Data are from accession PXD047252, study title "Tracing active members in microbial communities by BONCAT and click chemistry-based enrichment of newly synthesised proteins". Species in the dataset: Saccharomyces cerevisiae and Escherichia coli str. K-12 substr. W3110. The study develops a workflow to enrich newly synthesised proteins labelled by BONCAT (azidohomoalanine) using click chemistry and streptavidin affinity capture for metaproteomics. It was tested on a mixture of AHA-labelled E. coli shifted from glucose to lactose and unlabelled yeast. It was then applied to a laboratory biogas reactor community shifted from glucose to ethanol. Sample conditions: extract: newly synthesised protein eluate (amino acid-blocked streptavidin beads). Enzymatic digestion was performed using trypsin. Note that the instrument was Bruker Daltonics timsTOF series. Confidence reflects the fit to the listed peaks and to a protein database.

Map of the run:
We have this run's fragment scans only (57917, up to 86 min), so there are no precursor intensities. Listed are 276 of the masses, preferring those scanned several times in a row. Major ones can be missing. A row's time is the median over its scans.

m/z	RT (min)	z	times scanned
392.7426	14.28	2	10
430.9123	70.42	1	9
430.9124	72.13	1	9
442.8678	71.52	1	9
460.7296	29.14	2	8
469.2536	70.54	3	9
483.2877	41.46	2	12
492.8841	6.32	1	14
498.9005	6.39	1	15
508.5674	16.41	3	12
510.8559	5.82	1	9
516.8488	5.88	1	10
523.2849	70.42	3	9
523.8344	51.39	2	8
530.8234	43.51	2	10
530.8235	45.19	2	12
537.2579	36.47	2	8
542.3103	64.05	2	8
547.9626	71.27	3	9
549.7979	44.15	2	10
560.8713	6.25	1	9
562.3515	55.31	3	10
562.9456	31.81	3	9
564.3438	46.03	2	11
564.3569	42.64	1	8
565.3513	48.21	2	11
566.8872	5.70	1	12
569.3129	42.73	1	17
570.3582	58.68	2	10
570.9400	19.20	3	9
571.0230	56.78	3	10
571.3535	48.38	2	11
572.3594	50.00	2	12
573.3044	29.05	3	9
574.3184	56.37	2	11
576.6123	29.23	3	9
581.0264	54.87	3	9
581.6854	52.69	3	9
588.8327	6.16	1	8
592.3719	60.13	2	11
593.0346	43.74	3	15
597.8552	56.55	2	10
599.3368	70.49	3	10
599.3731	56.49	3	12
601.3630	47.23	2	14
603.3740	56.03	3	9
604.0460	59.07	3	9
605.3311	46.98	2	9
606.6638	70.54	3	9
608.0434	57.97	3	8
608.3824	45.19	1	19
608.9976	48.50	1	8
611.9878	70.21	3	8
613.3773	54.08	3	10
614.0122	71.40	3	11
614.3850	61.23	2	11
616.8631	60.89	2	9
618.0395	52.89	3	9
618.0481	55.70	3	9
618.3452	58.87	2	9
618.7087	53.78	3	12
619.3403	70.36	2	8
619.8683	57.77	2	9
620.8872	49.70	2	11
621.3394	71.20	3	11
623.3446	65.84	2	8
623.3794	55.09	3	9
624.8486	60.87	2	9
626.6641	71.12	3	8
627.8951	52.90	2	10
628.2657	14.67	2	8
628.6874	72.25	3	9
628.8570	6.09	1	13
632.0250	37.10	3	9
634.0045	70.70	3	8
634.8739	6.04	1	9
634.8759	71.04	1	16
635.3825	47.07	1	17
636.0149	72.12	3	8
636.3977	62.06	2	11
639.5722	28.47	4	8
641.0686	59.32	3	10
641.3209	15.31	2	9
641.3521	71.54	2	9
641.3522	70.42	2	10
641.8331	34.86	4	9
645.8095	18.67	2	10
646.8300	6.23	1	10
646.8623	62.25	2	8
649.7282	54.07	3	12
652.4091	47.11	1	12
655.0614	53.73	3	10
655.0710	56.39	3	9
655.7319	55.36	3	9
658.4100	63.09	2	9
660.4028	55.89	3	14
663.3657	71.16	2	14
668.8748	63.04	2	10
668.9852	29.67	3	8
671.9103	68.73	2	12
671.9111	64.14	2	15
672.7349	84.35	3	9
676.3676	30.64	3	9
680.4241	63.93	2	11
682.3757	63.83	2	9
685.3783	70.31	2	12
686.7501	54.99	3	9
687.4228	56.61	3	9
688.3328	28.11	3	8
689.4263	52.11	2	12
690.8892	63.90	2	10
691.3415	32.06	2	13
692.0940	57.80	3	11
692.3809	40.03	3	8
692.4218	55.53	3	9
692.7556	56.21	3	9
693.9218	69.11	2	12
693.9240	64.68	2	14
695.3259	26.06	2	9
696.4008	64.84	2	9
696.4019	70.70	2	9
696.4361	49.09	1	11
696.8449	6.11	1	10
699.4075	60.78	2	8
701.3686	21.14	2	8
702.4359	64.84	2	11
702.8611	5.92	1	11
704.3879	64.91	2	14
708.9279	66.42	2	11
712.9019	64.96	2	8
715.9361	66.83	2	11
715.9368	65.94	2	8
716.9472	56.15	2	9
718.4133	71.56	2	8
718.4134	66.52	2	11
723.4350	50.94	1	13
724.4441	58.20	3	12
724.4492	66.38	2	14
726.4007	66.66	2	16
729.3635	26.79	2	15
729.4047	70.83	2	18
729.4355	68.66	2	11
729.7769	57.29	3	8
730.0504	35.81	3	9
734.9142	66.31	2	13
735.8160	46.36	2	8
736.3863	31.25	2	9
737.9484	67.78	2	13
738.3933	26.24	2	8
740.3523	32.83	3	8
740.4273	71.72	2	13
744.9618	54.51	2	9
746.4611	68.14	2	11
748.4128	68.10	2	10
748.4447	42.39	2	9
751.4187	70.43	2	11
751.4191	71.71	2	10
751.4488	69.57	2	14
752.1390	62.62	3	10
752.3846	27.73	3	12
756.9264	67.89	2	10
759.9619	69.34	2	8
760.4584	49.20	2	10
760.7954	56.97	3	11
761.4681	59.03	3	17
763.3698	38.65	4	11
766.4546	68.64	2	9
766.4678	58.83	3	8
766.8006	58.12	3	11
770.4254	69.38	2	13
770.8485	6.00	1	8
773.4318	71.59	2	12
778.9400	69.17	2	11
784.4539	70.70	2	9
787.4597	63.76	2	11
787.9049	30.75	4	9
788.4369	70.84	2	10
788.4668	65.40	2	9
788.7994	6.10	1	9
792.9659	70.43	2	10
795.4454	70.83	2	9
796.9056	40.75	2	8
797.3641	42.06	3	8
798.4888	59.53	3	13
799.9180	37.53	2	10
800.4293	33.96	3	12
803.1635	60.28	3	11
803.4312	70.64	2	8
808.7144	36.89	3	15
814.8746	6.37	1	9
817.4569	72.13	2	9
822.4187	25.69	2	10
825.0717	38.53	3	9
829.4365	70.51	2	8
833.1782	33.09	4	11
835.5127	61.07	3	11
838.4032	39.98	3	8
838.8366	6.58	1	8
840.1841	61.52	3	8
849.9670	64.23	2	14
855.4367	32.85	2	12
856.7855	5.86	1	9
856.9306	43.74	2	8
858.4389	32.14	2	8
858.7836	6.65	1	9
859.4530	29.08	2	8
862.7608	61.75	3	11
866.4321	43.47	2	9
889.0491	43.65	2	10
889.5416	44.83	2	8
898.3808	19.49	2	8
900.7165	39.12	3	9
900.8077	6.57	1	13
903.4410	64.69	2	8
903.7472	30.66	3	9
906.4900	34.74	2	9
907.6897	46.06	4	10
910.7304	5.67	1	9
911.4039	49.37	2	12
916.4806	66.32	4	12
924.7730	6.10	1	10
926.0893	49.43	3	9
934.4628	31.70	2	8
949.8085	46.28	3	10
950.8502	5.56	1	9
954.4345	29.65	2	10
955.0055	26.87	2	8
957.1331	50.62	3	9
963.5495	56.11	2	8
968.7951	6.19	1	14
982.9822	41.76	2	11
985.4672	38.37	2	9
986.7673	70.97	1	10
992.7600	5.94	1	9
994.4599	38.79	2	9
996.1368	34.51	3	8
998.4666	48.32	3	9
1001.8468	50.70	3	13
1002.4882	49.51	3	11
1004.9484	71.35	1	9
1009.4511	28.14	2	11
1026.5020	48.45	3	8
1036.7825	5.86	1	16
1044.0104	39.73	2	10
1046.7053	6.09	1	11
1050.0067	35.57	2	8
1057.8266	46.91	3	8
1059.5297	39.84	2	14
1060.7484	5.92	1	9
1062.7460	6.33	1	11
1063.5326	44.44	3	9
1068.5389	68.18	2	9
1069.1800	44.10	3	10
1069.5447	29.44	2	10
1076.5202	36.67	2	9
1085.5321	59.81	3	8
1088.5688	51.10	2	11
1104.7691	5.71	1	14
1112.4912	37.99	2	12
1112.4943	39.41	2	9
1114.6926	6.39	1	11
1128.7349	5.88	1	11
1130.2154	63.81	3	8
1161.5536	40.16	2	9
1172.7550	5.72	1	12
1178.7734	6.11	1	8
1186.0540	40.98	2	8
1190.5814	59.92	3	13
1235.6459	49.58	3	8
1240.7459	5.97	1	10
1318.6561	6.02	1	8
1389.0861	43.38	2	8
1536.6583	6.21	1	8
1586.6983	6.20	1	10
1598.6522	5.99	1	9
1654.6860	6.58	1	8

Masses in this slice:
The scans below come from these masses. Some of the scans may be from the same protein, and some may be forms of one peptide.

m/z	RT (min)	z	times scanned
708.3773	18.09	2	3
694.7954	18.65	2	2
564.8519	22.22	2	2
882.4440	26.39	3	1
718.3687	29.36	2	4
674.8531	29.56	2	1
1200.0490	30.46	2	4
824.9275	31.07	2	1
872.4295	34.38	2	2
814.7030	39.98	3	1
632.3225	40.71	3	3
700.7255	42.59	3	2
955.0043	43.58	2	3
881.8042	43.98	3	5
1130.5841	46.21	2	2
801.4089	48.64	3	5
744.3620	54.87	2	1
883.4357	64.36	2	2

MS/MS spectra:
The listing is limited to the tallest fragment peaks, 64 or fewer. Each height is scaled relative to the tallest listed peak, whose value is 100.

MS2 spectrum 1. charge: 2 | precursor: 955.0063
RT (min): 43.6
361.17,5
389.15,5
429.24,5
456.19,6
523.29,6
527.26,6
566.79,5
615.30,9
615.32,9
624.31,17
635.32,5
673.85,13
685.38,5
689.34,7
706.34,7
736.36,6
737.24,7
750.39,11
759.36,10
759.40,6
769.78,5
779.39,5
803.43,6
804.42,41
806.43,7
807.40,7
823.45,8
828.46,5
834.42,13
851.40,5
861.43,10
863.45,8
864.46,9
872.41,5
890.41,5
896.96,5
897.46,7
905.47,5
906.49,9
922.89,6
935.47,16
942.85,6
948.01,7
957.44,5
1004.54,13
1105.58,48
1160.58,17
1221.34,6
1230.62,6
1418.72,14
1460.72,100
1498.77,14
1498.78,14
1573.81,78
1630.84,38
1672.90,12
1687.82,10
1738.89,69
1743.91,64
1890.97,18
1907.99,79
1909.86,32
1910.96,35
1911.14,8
Peak annotations: y7 = 804.42, y8 = 905.47, y16 = 1738.89, b5 = 527.26, b8 = 834.42, b10 = 1004.54, b11 = 1105.58, b16 = 1630.84, b17 = 1743.91, y16-NH3++ = 861.43, b15-H2O = 1498.78, b15-NH3++ = 750.39, b16-NH3++ = 807.40, b17-H2O++ = 863.45, a8 = 806.43
Top hit: AVPVC(+57.02)GHLGLTPQSVNIF
Conf.: fairly high, 90%

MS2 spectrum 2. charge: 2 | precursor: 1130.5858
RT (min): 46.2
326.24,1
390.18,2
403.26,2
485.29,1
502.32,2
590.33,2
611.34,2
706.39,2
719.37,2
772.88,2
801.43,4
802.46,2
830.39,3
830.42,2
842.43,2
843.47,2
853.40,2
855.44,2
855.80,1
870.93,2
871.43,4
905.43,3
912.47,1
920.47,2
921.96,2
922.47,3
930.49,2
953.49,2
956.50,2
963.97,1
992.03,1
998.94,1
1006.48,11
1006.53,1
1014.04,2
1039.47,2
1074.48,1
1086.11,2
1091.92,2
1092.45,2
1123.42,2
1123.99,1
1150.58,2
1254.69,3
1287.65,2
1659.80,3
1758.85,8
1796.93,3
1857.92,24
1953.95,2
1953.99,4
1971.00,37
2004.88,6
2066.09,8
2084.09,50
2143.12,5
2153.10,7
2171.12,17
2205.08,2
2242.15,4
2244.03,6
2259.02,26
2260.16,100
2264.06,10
Peak annotations: y4 = 403.26, y5 = 502.32, y13 = 1254.69, b6 = 590.33, b7 = 719.37, b9 = 905.43, b10 = 1006.48, b13 = 1287.65, b16++ = 772.88, b17++ = 830.39, b18 = 1758.85, b19 = 1857.92, b20 = 1971.00, b21 = 2084.09, b22 = 2171.12, b18-H2O++ = 870.93, b20-NH3 = 1953.99, b21-H2O = 2066.09, b22-H2O = 2153.10, a22 = 2143.12, p = 2260.16
Top hit: IKGFSGEDATPALEGADVVLISA
Conf.: high, 99%

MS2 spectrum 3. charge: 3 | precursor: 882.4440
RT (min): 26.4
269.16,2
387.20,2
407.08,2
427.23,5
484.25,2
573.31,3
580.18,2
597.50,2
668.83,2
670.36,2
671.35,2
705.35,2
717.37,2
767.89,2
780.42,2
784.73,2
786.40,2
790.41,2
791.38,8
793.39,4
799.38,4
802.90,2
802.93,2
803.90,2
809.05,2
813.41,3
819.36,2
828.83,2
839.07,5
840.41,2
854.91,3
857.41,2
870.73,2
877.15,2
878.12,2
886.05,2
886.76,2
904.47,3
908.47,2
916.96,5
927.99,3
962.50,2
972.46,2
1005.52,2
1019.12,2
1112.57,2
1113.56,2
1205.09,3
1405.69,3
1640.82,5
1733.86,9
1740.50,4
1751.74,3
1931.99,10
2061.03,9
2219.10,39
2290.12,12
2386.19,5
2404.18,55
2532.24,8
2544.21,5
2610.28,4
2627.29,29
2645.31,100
Peak annotations: y6 = 573.31, y8 = 791.38, y9 = 904.47, y10 = 1005.52, y16 = 1405.69, y18++ = 802.90, y19 = 1733.86, y20++ = 916.96, y21 = 1931.99, y22 = 2061.03, y24 = 2219.10, y25 = 2290.12, y26 = 2404.18, y27 = 2532.24, b4 = 427.23, b5 = 484.25, b8 = 813.41, b11 = 1112.57, b18 = 1640.82, b20++ = 927.99, y20-NH3++ = 908.47, y26-H2O = 2386.19, b21-H2O++ = 962.50, p = 2645.31
Top hit: IQNAGTEVVEAKAGGGSATLSMGQAAAR
Conf.: high, 99%

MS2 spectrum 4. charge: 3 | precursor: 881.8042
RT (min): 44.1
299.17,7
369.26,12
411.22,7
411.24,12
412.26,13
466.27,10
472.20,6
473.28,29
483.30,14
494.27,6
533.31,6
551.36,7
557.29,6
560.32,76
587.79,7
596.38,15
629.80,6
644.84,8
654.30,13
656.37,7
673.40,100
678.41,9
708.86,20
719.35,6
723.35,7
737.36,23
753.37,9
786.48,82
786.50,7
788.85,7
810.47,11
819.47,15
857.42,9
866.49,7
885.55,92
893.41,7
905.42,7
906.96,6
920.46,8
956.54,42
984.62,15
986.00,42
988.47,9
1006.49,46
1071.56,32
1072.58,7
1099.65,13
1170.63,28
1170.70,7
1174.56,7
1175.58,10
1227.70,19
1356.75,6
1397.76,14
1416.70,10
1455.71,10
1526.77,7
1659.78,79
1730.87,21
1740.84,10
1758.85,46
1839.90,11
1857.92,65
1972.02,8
Relative to scan 2, this peptide measures about 383.23 Da heavier. The peaks in common include scan 2's b9, b10, b18 and b19. Shifted by that mass: scan 2's y4 to 786.48 (y8 here), y5 to 885.55 (y9 here).
Peak annotations: y5 = 473.28, y6 = 560.32, y7 = 673.40, y8 = 786.48, y9 = 885.55, y10 = 984.62, y11 = 1099.65, y12 = 1170.70, y13 = 1227.70, y14 = 1356.75, y17++ = 819.47, b5 = 533.31, b9 = 905.42, b10 = 1006.49, b12 = 1174.56, b12++ = 587.79, b14 = 1416.70, b14++ = 708.86, b15++ = 737.36, b17 = 1659.78, b18 = 1758.85, b19 = 1857.92, b20++ = 986.00, y7-NH3 = 656.37, y17-H2O++ = 810.47, b10-H2O = 988.47, b15-H2O = 1455.71, b18-H2O = 1740.84, b19-H2O = 1839.90, b19-H2O++ = 920.46, a18 = 1730.87, int. AGVA = 299.17, int. PALE = 411.22
Top hit: IKGFSGEDATPALEGADVVLISAGVAR
Conf.: high, 99%

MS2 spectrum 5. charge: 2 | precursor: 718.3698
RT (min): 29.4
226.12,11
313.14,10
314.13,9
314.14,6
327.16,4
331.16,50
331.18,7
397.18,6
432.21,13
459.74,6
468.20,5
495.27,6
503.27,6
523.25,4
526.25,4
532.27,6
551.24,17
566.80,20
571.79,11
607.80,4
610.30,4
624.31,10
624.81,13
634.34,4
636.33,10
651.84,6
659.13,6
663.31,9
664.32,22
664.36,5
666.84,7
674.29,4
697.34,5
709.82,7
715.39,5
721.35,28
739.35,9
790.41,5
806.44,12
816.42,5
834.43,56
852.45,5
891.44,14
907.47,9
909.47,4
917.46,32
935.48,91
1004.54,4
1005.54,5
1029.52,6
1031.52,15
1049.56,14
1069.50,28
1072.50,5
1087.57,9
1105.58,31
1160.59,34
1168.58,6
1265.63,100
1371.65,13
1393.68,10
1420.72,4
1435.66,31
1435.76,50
Relative to scan 1, this peptide measures about 473.27 Da lighter. The peaks in common include scan 1's b8, b10 and b11. Moved by the same mass: scan 1's y16 to 1265.63 (y12 here).
Peak annotations: y3 = 331.16, y4 = 432.21, y7 = 715.39, y8 = 852.45, y9 = 909.47, y10 = 1069.50, y11 = 1168.58, y12 = 1265.63, b7 = 721.35, b8 = 834.43, b9 = 891.44, b10 = 1004.54, b11 = 1105.58, y3-NH3 = 314.13, y10-H2O++ = 526.25, y12-H2O++ = 624.31, y12-NH3++ = 624.81, b8-H2O = 816.42, b11-H2O = 1087.57, a8 = 806.44, int. PQ = 226.12, int. TPQ = 327.16, int. C(+57.02)GHL = 468.20, int. PVC(+57.02)GH = 551.24, int. PVC(+57.02)GHL = 664.32, b10 13C = 1005.54
Top hit: AVPVC(+57.02)GHLGLTPQS
Conf.: high, 99%

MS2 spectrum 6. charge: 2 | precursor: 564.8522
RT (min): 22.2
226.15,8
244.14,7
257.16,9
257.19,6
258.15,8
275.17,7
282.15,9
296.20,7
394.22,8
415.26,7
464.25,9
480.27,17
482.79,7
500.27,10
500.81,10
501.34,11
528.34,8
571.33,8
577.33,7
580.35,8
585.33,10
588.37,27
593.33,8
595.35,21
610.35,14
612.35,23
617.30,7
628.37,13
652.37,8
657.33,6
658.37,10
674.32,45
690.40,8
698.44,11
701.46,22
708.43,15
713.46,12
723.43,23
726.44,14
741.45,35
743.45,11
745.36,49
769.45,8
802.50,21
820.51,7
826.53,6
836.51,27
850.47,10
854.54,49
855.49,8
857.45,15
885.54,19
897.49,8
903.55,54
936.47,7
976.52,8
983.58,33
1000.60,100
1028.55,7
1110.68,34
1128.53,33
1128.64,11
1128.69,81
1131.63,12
Peak annotations: y2 = 275.17, y4 = 501.34, y5 = 588.37, y6 = 701.46, y7 = 802.50, y8 = 903.55, y9 = 1000.60, b2 = 226.15, b6 = 628.37, b7 = 741.45, b8 = 854.54, y2-H2O = 257.16, y2-NH3 = 258.15, y8-H2O = 885.54, y9-NH3 = 983.58, b6-H2O = 610.35, b7-H2O = 723.43, b8-H2O = 836.51, b9-H2O++ = 482.79, a8 = 826.53, p = 1128.69, int. TISL = 415.26, int. PTTIS = 500.27
Top hit: KPTTISLLQK
Conf.: high, 99%
Probably co-isolated: VGLIAGSGGGSPR [z=2] - y7 = 617.30, y8 = 674.32, y9 = 745.36, y12 = 1028.55

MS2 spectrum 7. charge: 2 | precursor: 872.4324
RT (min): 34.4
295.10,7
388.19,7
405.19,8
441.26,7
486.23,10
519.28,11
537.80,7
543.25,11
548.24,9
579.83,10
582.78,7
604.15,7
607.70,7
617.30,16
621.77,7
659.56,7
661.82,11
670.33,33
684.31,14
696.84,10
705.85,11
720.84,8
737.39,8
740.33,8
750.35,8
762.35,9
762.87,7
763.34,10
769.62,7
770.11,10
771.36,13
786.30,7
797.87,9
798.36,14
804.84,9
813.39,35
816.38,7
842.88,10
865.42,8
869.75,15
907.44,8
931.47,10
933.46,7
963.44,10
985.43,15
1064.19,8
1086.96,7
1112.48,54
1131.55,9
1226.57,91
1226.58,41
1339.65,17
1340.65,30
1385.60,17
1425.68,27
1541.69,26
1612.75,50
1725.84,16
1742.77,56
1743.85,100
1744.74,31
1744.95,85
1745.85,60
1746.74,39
Peak annotations: y4 = 405.19, y9 = 931.47, y11 = 1131.55, b4 = 441.26, b8 = 813.39, b10 = 985.43, b12 = 1226.57, b13 = 1339.65, b13++ = 670.33, b15 = 1541.69, b15++ = 771.36, b16 = 1612.75, y15-NH3++ = 750.35, b11-H2O++ = 548.24, b13-NH3++ = 661.82, b15-H2O++ = 762.35, b16-H2O++ = 797.87, b16-NH3++ = 798.36, p = 1743.85
Top hit: VQGRGDEAGDQLLSDAL
Conf.: high, 99%

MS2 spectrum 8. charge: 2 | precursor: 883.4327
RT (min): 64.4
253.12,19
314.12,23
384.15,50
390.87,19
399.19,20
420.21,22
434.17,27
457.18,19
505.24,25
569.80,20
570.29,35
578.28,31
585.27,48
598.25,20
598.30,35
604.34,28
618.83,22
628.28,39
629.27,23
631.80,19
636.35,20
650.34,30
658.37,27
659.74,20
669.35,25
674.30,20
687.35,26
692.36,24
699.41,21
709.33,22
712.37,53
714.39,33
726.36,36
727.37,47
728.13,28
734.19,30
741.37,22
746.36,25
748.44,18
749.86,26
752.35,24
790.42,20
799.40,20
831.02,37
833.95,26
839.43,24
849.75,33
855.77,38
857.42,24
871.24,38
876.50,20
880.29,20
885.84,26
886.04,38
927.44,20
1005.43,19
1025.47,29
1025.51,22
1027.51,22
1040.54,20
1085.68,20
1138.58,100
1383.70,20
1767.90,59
Peak annotations: y2 = 253.12, y3 = 384.15, y5 = 628.28, y6 = 741.37, y8 = 927.44, b7 = 726.36, b8 = 839.43, b10 = 1025.51, b11 = 1138.58, b7-NH3 = 709.33
Top hit: GAPNC(+57.02)LLLADLPFMAY
Conf.: medium, 75%
Other candidates: something unlisted [very low, 25%]

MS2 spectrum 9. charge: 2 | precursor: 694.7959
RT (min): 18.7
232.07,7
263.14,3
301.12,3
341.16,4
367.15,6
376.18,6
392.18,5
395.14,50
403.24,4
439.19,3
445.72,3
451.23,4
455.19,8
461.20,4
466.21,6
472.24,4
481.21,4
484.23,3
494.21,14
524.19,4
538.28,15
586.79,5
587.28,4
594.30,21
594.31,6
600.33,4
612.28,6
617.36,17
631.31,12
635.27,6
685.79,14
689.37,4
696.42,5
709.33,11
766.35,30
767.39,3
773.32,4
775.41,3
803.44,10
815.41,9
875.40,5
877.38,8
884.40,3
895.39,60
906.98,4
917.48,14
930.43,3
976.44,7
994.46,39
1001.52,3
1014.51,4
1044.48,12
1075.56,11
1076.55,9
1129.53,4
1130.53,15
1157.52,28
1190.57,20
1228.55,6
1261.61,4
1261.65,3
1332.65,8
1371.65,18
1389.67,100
Peak annotations: y5 = 594.30, y6 = 709.33, y7 = 766.35, y8 = 895.39, y9 = 994.46, y10 = 1157.52, y11 = 1228.55, b2 = 232.07, b3 = 395.14, b4 = 494.21, y8-H2O = 877.38, y8-H2O++ = 439.19, y9-H2O = 976.44, a3 = 367.15, a4 = 466.21, p-H2O++ = 685.79, int. DGQ = 301.12, int. YVE = 392.18
Top hit: C(+57.02)AYVEGDGQYAR
Conf.: high, 99%

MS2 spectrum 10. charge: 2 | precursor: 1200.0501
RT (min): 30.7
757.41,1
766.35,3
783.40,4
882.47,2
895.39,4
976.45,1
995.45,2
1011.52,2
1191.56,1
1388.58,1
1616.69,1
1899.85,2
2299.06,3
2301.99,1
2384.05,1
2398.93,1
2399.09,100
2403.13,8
Peak annotations: y7 = 766.35, y8 = 895.39, y12 = 1388.58, y14 = 1616.69, b8 = 783.40, b9 = 882.47, b10 = 1011.52, y9-H2O = 976.45, p-NH3++ = 1191.56, p = 2399.09
Top hit: ALQGEQGVVEC(+57.02)AYVEGDGQYAR
Conf.: low, 60%
Other candidates: something unlisted [low, 40%]

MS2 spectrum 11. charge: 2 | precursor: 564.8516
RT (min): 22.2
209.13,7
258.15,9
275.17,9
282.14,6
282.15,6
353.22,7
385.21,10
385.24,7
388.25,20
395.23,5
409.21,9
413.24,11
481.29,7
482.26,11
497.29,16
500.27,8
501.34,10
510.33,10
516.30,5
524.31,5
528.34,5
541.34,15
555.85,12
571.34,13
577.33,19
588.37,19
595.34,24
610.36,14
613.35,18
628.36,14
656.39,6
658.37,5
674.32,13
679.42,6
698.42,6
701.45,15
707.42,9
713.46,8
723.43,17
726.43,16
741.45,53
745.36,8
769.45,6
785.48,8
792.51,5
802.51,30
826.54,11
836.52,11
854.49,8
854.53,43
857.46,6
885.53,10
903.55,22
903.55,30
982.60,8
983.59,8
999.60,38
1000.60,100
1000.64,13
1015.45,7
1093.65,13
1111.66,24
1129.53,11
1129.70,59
The same precursor as scan 6 and at about the same time. The peaks in common include scan 6's b8, y2, y4, y5, y6, y7, y8 and y9.
Peak annotations: y2 = 275.17, y3 = 388.25, y4 = 501.34, y5 = 588.37, y6 = 701.45, y7 = 802.51, y8 = 903.55, y9 = 1000.60, b5 = 541.34, b6 = 628.36, b7 = 741.45, b8 = 854.53, b9 = 982.60, y2-NH3 = 258.15, y5-NH3 = 571.34, y7-NH3 = 785.48, y8-H2O = 885.53, y9-NH3 = 983.59, b2-NH3 = 209.13, b5-NH3 = 524.31, b6-H2O = 610.36, b7-H2O = 723.43, b8-H2O = 836.52, a7 = 713.46, a8 = 826.54, p-H2O++ = 555.85, int. PTTI = 413.24, int. PTTIS = 500.27, int. PTTISL = 613.35
Top hit: KPTTISLLQK
Conf.: high, 99%

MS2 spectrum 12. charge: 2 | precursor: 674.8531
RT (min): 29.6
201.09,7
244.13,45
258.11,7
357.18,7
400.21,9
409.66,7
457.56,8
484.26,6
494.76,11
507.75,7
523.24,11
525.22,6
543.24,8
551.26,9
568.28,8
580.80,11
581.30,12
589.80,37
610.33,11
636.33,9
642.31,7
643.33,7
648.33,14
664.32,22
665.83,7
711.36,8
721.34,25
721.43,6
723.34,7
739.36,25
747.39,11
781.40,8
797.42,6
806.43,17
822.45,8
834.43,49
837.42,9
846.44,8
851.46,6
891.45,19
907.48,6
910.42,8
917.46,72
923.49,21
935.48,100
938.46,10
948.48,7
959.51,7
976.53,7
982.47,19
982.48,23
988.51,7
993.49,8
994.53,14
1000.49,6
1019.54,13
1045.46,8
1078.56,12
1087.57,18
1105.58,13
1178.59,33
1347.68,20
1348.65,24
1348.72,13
Compared with scan 5, this peptide measures about 87.03 Da lighter. Shared peaks include that scan's b7, b8, b9 and b11. Shifted by that mass: scan 5's y3 to 244.13 (y2 here), y9 to 822.45 (y8 here), y10 to 982.47 (y9 here), y12 to 1178.59 (y11 here).
Peak annotations: y2 = 244.13, y8 = 822.45, y9 = 982.47, y11 = 1178.59, y11++ = 589.80, b7 = 721.34, b8 = 834.43, b9 = 891.45, b11 = 1105.58, y11-H2O++ = 580.80, b11-H2O = 1087.57, a8 = 806.43, y11-H2O++ 13C = 581.30
Top hit: AVPVC(+57.02)GHLGLTPQ
Conf.: high, 98%

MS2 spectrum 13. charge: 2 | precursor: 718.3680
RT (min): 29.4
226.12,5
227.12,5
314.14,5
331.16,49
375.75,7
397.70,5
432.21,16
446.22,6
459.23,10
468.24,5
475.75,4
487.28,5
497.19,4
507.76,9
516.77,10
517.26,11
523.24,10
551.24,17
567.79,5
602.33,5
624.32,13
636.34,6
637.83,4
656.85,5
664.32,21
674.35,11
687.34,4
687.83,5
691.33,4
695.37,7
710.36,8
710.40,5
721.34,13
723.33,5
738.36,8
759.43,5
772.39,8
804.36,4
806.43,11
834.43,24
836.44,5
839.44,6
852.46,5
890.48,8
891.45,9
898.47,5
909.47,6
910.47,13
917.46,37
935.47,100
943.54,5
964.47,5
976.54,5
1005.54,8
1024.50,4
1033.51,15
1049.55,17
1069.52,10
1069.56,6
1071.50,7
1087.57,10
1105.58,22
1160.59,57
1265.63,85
The same precursor as scan 5 and at about the same time. The peaks in common include scan 5's b9, b11, y3, y4, y8, y9, y10 and y12.
Peak annotations: y3 = 331.16, y4 = 432.21, y6 = 602.33, y8 = 852.46, y9 = 909.47, y10 = 1069.52, y12 = 1265.63, b7 = 721.34, b8 = 834.43, b9 = 891.45, b9++ = 446.22, b11 = 1105.58, y3-NH3 = 314.14, y12-H2O++ = 624.32, y13-NH3++ = 674.35, b11-H2O = 1087.57, b13-H2O++ = 656.85, a8 = 806.43, int. PVC(+57.02)GH = 551.24, int. PVC(+57.02)GHL = 664.32
Top hit: AVPVC(+57.02)GHLGLTPQS
Conf.: high, 99%

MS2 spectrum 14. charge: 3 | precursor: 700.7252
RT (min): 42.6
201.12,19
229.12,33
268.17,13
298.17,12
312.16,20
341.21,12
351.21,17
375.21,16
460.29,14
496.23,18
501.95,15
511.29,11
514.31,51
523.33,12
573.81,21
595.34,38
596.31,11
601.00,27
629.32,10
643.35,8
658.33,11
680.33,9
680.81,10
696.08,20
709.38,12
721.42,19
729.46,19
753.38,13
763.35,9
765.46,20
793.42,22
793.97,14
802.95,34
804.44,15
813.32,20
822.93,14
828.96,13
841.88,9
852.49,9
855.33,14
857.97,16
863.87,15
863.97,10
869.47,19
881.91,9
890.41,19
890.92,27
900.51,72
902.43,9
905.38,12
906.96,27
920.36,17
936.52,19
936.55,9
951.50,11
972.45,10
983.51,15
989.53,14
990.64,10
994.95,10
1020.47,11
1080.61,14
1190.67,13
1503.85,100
Peak annotations: y7 = 765.46, y8 = 852.49, y10 = 1080.61, y15 = 1503.85, y16++ = 802.95, y19++ = 936.52, b2 = 229.12, b16++ = 793.42, a2 = 201.12, int. PVT = 298.17
Top hit: DIAPVTPGVAVDLSHIPTAVK
Conf.: fairly high, 85%
Other candidates: something unlisted [very low, 15%]

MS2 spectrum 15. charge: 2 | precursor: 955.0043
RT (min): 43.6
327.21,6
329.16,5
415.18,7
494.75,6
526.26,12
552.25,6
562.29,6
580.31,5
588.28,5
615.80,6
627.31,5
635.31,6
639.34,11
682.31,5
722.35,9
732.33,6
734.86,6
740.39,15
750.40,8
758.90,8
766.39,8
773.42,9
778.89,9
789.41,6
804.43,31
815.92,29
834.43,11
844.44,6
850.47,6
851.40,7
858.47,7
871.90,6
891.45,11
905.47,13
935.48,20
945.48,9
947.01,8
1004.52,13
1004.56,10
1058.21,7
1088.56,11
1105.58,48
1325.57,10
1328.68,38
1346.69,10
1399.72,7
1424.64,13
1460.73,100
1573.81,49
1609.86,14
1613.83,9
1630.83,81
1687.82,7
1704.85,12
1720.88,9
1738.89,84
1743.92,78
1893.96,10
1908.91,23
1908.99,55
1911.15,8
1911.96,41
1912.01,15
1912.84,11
The same precursor as scan 1 and at about the same time. Recurring here: scan 1's b8, b11, b16, b17, y7, y8 and y16.
Peak annotations: y7 = 804.43, y8 = 905.47, y16 = 1738.89, b8 = 834.43, b9 = 891.45, b11 = 1105.58, b15++ = 758.90, b16 = 1630.83, b16++ = 815.92, b17 = 1743.92, y5-NH3 = 562.29, y16-H2O = 1720.88, b14-H2O = 1399.72, p = 1908.99, int. PQSVN = 526.26, int. PQSVNI = 639.34
Top hit: AVPVC(+57.02)GHLGLTPQSVNIF
Conf.: fairly high, 90%

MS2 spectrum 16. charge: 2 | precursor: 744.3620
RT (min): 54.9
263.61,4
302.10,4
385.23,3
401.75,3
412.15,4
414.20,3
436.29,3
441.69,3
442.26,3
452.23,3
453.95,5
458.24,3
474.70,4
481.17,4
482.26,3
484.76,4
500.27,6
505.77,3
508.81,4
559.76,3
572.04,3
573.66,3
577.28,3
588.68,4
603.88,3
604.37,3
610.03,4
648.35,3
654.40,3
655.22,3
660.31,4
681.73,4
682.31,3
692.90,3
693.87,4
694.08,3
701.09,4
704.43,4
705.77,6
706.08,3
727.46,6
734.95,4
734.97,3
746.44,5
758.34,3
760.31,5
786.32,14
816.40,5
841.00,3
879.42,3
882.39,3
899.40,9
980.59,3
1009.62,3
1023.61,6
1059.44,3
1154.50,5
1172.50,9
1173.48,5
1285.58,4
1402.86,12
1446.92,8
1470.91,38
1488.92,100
Peak annotations: b3 = 302.10, b8 = 786.32, b9 = 899.40, b12 = 1172.50, b13 = 1285.58, b5-H2O = 412.15, b7-H2O = 655.22, b9-NH3 = 882.39, b12-H2O = 1154.50
Top hit: GDEAGDQLLSDALAL
Conf.: medium, 75%
Other candidates: something unlisted [very low, 25%]

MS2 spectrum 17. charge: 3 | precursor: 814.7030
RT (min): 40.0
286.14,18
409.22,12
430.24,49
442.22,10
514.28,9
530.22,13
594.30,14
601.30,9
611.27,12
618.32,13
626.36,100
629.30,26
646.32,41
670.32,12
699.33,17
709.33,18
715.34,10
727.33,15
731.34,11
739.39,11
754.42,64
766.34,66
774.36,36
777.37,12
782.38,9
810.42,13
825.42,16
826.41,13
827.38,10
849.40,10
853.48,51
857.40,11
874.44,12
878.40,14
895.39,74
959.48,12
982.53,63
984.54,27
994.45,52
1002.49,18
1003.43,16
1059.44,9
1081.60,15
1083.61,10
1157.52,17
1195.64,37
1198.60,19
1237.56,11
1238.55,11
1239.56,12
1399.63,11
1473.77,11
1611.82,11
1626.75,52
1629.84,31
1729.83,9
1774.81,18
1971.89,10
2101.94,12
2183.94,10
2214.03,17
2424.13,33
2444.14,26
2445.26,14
Peak annotations: y3 = 409.22, y5 = 594.30, y6 = 709.33, y7 = 766.34, y8 = 895.39, y9 = 994.45, y10 = 1157.52, b6 = 670.32, b7 = 727.33, b8 = 826.41, y16-NH3++ = 878.40
Top hit: (+43.01)-ALQGEQGVVEC(+57.02)AYVEGDGQYAR
Conf.: very low, 35%
Other candidates: something unlisted [medium, 65%]

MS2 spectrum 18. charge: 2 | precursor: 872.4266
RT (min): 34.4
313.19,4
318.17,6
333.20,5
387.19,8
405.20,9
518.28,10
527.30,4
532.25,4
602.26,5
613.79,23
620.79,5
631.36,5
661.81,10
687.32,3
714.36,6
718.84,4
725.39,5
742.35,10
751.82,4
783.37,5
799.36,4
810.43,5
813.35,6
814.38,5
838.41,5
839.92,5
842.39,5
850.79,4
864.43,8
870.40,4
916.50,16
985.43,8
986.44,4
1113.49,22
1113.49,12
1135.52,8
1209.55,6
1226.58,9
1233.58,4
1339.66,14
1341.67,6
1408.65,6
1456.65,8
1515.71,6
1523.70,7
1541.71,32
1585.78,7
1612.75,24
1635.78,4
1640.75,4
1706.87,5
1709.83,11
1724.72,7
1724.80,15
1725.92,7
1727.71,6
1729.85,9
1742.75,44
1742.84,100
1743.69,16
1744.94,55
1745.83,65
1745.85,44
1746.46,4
Same precursor as scan 7 and at about the same time. Shared peaks include that scan's b10, b12, b13, b15, b16 and y4.
Peak annotations: y3 = 318.17, y4 = 405.20, y5 = 518.28, y6 = 631.36, b7 = 742.35, b9 = 870.40, b10 = 985.43, b11 = 1113.49, b12 = 1226.58, b12++ = 613.79, b13 = 1339.66, b15 = 1541.71, b16 = 1612.75, y4-H2O = 387.19, y16-NH3++ = 814.38, b12-NH3 = 1209.55, b13-NH3++ = 661.81, b15-H2O = 1523.70, a7 = 714.36
Top hit: VQGRGDEAGDQLLSDAL
Conf.: high, 98%

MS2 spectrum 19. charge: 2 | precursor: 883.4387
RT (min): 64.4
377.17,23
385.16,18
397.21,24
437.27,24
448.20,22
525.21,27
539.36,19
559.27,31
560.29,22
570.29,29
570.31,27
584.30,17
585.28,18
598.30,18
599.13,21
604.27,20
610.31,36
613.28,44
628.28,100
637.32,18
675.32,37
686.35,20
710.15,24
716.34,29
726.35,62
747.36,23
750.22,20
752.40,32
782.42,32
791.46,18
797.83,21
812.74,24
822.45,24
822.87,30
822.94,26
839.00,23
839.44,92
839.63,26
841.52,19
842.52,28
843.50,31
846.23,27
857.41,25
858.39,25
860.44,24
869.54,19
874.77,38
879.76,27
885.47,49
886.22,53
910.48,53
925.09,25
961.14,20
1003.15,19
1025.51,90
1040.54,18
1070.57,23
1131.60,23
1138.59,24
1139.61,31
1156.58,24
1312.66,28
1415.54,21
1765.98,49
Peak annotations: y5 = 628.28, b6 = 613.28, b7 = 726.35, b8 = 839.44, b9 = 910.48, b10 = 1025.51, b11 = 1138.59, a6 = 585.28, int. ADLP = 397.21, int. PNC(+57.02)LL = 598.30
Top hit: GAPNC(+57.02)LLLADLPFMAY
Conf.: fairly high, 85%
Other candidates: something unlisted [very low, 15%]

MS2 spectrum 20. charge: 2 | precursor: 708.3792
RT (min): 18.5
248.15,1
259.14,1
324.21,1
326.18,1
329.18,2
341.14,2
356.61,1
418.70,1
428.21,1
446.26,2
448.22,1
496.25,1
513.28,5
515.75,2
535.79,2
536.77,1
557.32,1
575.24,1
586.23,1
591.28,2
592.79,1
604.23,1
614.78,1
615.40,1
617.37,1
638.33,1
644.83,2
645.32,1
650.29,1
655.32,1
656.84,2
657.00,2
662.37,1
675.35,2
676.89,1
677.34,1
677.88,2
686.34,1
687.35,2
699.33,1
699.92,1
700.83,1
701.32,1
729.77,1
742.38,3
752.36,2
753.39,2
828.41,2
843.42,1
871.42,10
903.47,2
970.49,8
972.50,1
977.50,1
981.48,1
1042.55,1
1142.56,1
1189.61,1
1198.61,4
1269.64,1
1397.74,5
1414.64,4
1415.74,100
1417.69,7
Peak annotations: y4 = 446.26, y9 = 903.47, b4 = 513.28, b7 = 742.38, b8 = 871.42, b9 = 970.49, b11 = 1198.61, b12 = 1269.64, y3-H2O = 329.18, b4-NH3 = 496.25, a8 = 843.42, p = 1415.74
Top hit: RIQN(+0.98)AGTEVVEAK
Conf.: fairly high, 85%
Other candidates: RIQ(+0.98)NAGTEVVEAK [very low, 15%]

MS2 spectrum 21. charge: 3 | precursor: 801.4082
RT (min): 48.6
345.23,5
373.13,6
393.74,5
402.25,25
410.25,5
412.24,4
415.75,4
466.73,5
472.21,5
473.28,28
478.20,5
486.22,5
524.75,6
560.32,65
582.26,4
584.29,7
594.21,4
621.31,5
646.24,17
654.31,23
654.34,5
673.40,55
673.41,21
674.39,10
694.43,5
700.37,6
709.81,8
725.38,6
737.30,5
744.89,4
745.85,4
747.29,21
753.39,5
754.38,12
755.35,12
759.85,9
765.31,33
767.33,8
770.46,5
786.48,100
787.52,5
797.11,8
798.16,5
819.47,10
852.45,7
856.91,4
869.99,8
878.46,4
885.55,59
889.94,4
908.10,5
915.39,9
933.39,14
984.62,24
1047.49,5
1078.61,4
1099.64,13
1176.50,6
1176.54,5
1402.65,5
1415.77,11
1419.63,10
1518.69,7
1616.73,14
Against scan 4, the neutral mass is about 241.19 Da lighter. Shared peaks include scan 4's y5, y6, y7, y8, y9, y10, y11 and y17++. Shifted by that mass: that scan's b10 to 765.31 (b8 here), b12 to 933.39 (b10 here), b19 to 1616.73 (b17 here).
Peak annotations: y3 = 345.23, y4 = 402.25, y5 = 473.28, y6 = 560.32, y7 = 673.40, y8 = 786.48, y8++ = 393.74, y9 = 885.55, y10 = 984.62, y11 = 1099.64, y17++ = 819.47, y18++ = 869.99, b5 = 478.20, b8 = 765.31, b10 = 933.39, b17 = 1616.73, b7-H2O = 646.24, b8-H2O = 747.29, b10-H2O = 915.39
Top hit: GFSGEDATPALEGADVVLISAGVAR
Conf.: high, 99%

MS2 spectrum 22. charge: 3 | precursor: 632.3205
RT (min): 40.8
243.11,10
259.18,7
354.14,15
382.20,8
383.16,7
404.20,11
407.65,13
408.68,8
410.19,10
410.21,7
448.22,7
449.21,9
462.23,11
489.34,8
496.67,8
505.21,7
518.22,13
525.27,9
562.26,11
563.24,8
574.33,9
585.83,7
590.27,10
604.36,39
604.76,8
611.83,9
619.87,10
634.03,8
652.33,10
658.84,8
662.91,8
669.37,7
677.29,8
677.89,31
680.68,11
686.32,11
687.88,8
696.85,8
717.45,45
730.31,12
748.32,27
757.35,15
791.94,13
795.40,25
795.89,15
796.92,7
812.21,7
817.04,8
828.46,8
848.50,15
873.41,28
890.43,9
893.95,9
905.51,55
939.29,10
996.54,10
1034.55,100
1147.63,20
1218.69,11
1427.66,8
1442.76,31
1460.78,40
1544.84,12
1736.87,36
Peak annotations: y4 = 489.34, y5 = 604.36, y6 = 717.45, y7 = 848.50, y8 = 905.51, y9 = 1034.55, y10 = 1147.63, y10++ = 574.33, y11 = 1218.69, y13 = 1460.78, y14++ = 795.40, y15 = 1736.87, b5 = 563.24, b6 = 677.29, b7 = 748.32, y13-H2O = 1442.76, b7-H2O = 730.31, int. QN = 243.11
Top hit: SAFEQNALEGMLDTLKK
Conf.: high, 99%

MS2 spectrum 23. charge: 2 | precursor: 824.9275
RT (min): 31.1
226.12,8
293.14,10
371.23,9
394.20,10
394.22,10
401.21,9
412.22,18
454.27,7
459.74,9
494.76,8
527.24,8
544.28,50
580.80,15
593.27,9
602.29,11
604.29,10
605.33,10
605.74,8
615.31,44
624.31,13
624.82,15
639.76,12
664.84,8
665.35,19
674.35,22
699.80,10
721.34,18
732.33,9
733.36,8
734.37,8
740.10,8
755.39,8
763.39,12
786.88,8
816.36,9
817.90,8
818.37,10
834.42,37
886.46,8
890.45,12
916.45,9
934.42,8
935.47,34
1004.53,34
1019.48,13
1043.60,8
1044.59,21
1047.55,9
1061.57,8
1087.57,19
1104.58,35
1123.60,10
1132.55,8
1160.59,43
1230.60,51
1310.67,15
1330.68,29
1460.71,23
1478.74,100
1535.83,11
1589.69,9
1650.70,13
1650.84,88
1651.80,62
Compared with scan 5, the neutral mass is about 213.12 Da heavier. The peaks in common include scan 5's b7, b8 and b10. Shifted by that mass: scan 5's y3 to 544.28 (y5 here), y12 to 1478.74 (y14 here).
Peak annotations: y5 = 544.28, y14 = 1478.74, b7 = 721.34, b8 = 834.42, b10 = 1004.53, b13 = 1330.68, y5-NH3 = 527.24, y10-H2O = 1047.55, y11-H2O = 1104.58, y14-H2O = 1460.71, b11-H2O = 1087.57, int. PQSV = 412.22
Top hit: AVPVC(+57.02)GHLGLTPQSVN
Conf.: medium, 75%
Other candidates: something unlisted [very low, 25%]

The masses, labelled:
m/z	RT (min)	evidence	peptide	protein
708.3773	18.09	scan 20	RIQN(+0.98)AGTEVVEAK (site uncertain)	mdh
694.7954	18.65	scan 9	C(+57.02)AYVEGDGQYAR	mdh
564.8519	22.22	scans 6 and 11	KPTTISLLQK	panB
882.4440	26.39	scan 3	IQNAGTEVVEAKAGGGSATLSMGQAAAR	mdh
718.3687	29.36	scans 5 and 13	AVPVC(+57.02)GHLGLTPQS	panB
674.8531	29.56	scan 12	AVPVC(+57.02)GHLGLTPQ	panB
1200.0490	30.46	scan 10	ALQGEQGVVEC(+57.02)AYVEGDGQYAR (uncertain)	mdh, if the peptide is right
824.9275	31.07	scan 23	AVPVC(+57.02)GHLGLTPQSVN (uncertain)	panB, if the peptide is right
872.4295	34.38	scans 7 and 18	VQGRGDEAGDQLLSDAL	panB
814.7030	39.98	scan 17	(+43.01)-ALQGEQGVVEC(+57.02)AYVEGDGQYAR (only a guess)	mdh, if the peptide is right
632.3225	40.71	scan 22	SAFEQNALEGMLDTLKK	mdh
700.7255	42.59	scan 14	DIAPVTPGVAVDLSHIPTAVK	mdh
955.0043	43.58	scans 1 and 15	AVPVC(+57.02)GHLGLTPQSVNIF	panB
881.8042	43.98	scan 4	IKGFSGEDATPALEGADVVLISAGVAR	mdh
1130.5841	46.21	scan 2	IKGFSGEDATPALEGADVVLISA	mdh
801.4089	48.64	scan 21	GFSGEDATPALEGADVVLISAGVAR	mdh
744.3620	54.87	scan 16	GDEAGDQLLSDALAL (uncertain)	panB, if the peptide is right
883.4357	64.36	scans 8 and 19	GAPNC(+57.02)LLLADLPFMAY	panB

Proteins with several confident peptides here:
- Scans 1, 5, 6, 7, 11, 12, 13, 15, 18 and 19: 6 peptides of 3-methyl-2-oxobutanoate hydroxymethyltransferase (panB, P31057). These scans cover residues 2-11, 75-90, 130-147 and 152-168 of its 264 residues. Scans 8, 16 and 23 may belong here too.
- Scans 2, 3, 4, 9, 14, 20, 21 and 22: 8 peptides of Malate dehydrogenase (mdh, P61891). These scans cover residues 34-81, 205-233, 251-262 and 285-301 of its 312 residues. Scans 10 and 17 may belong here too.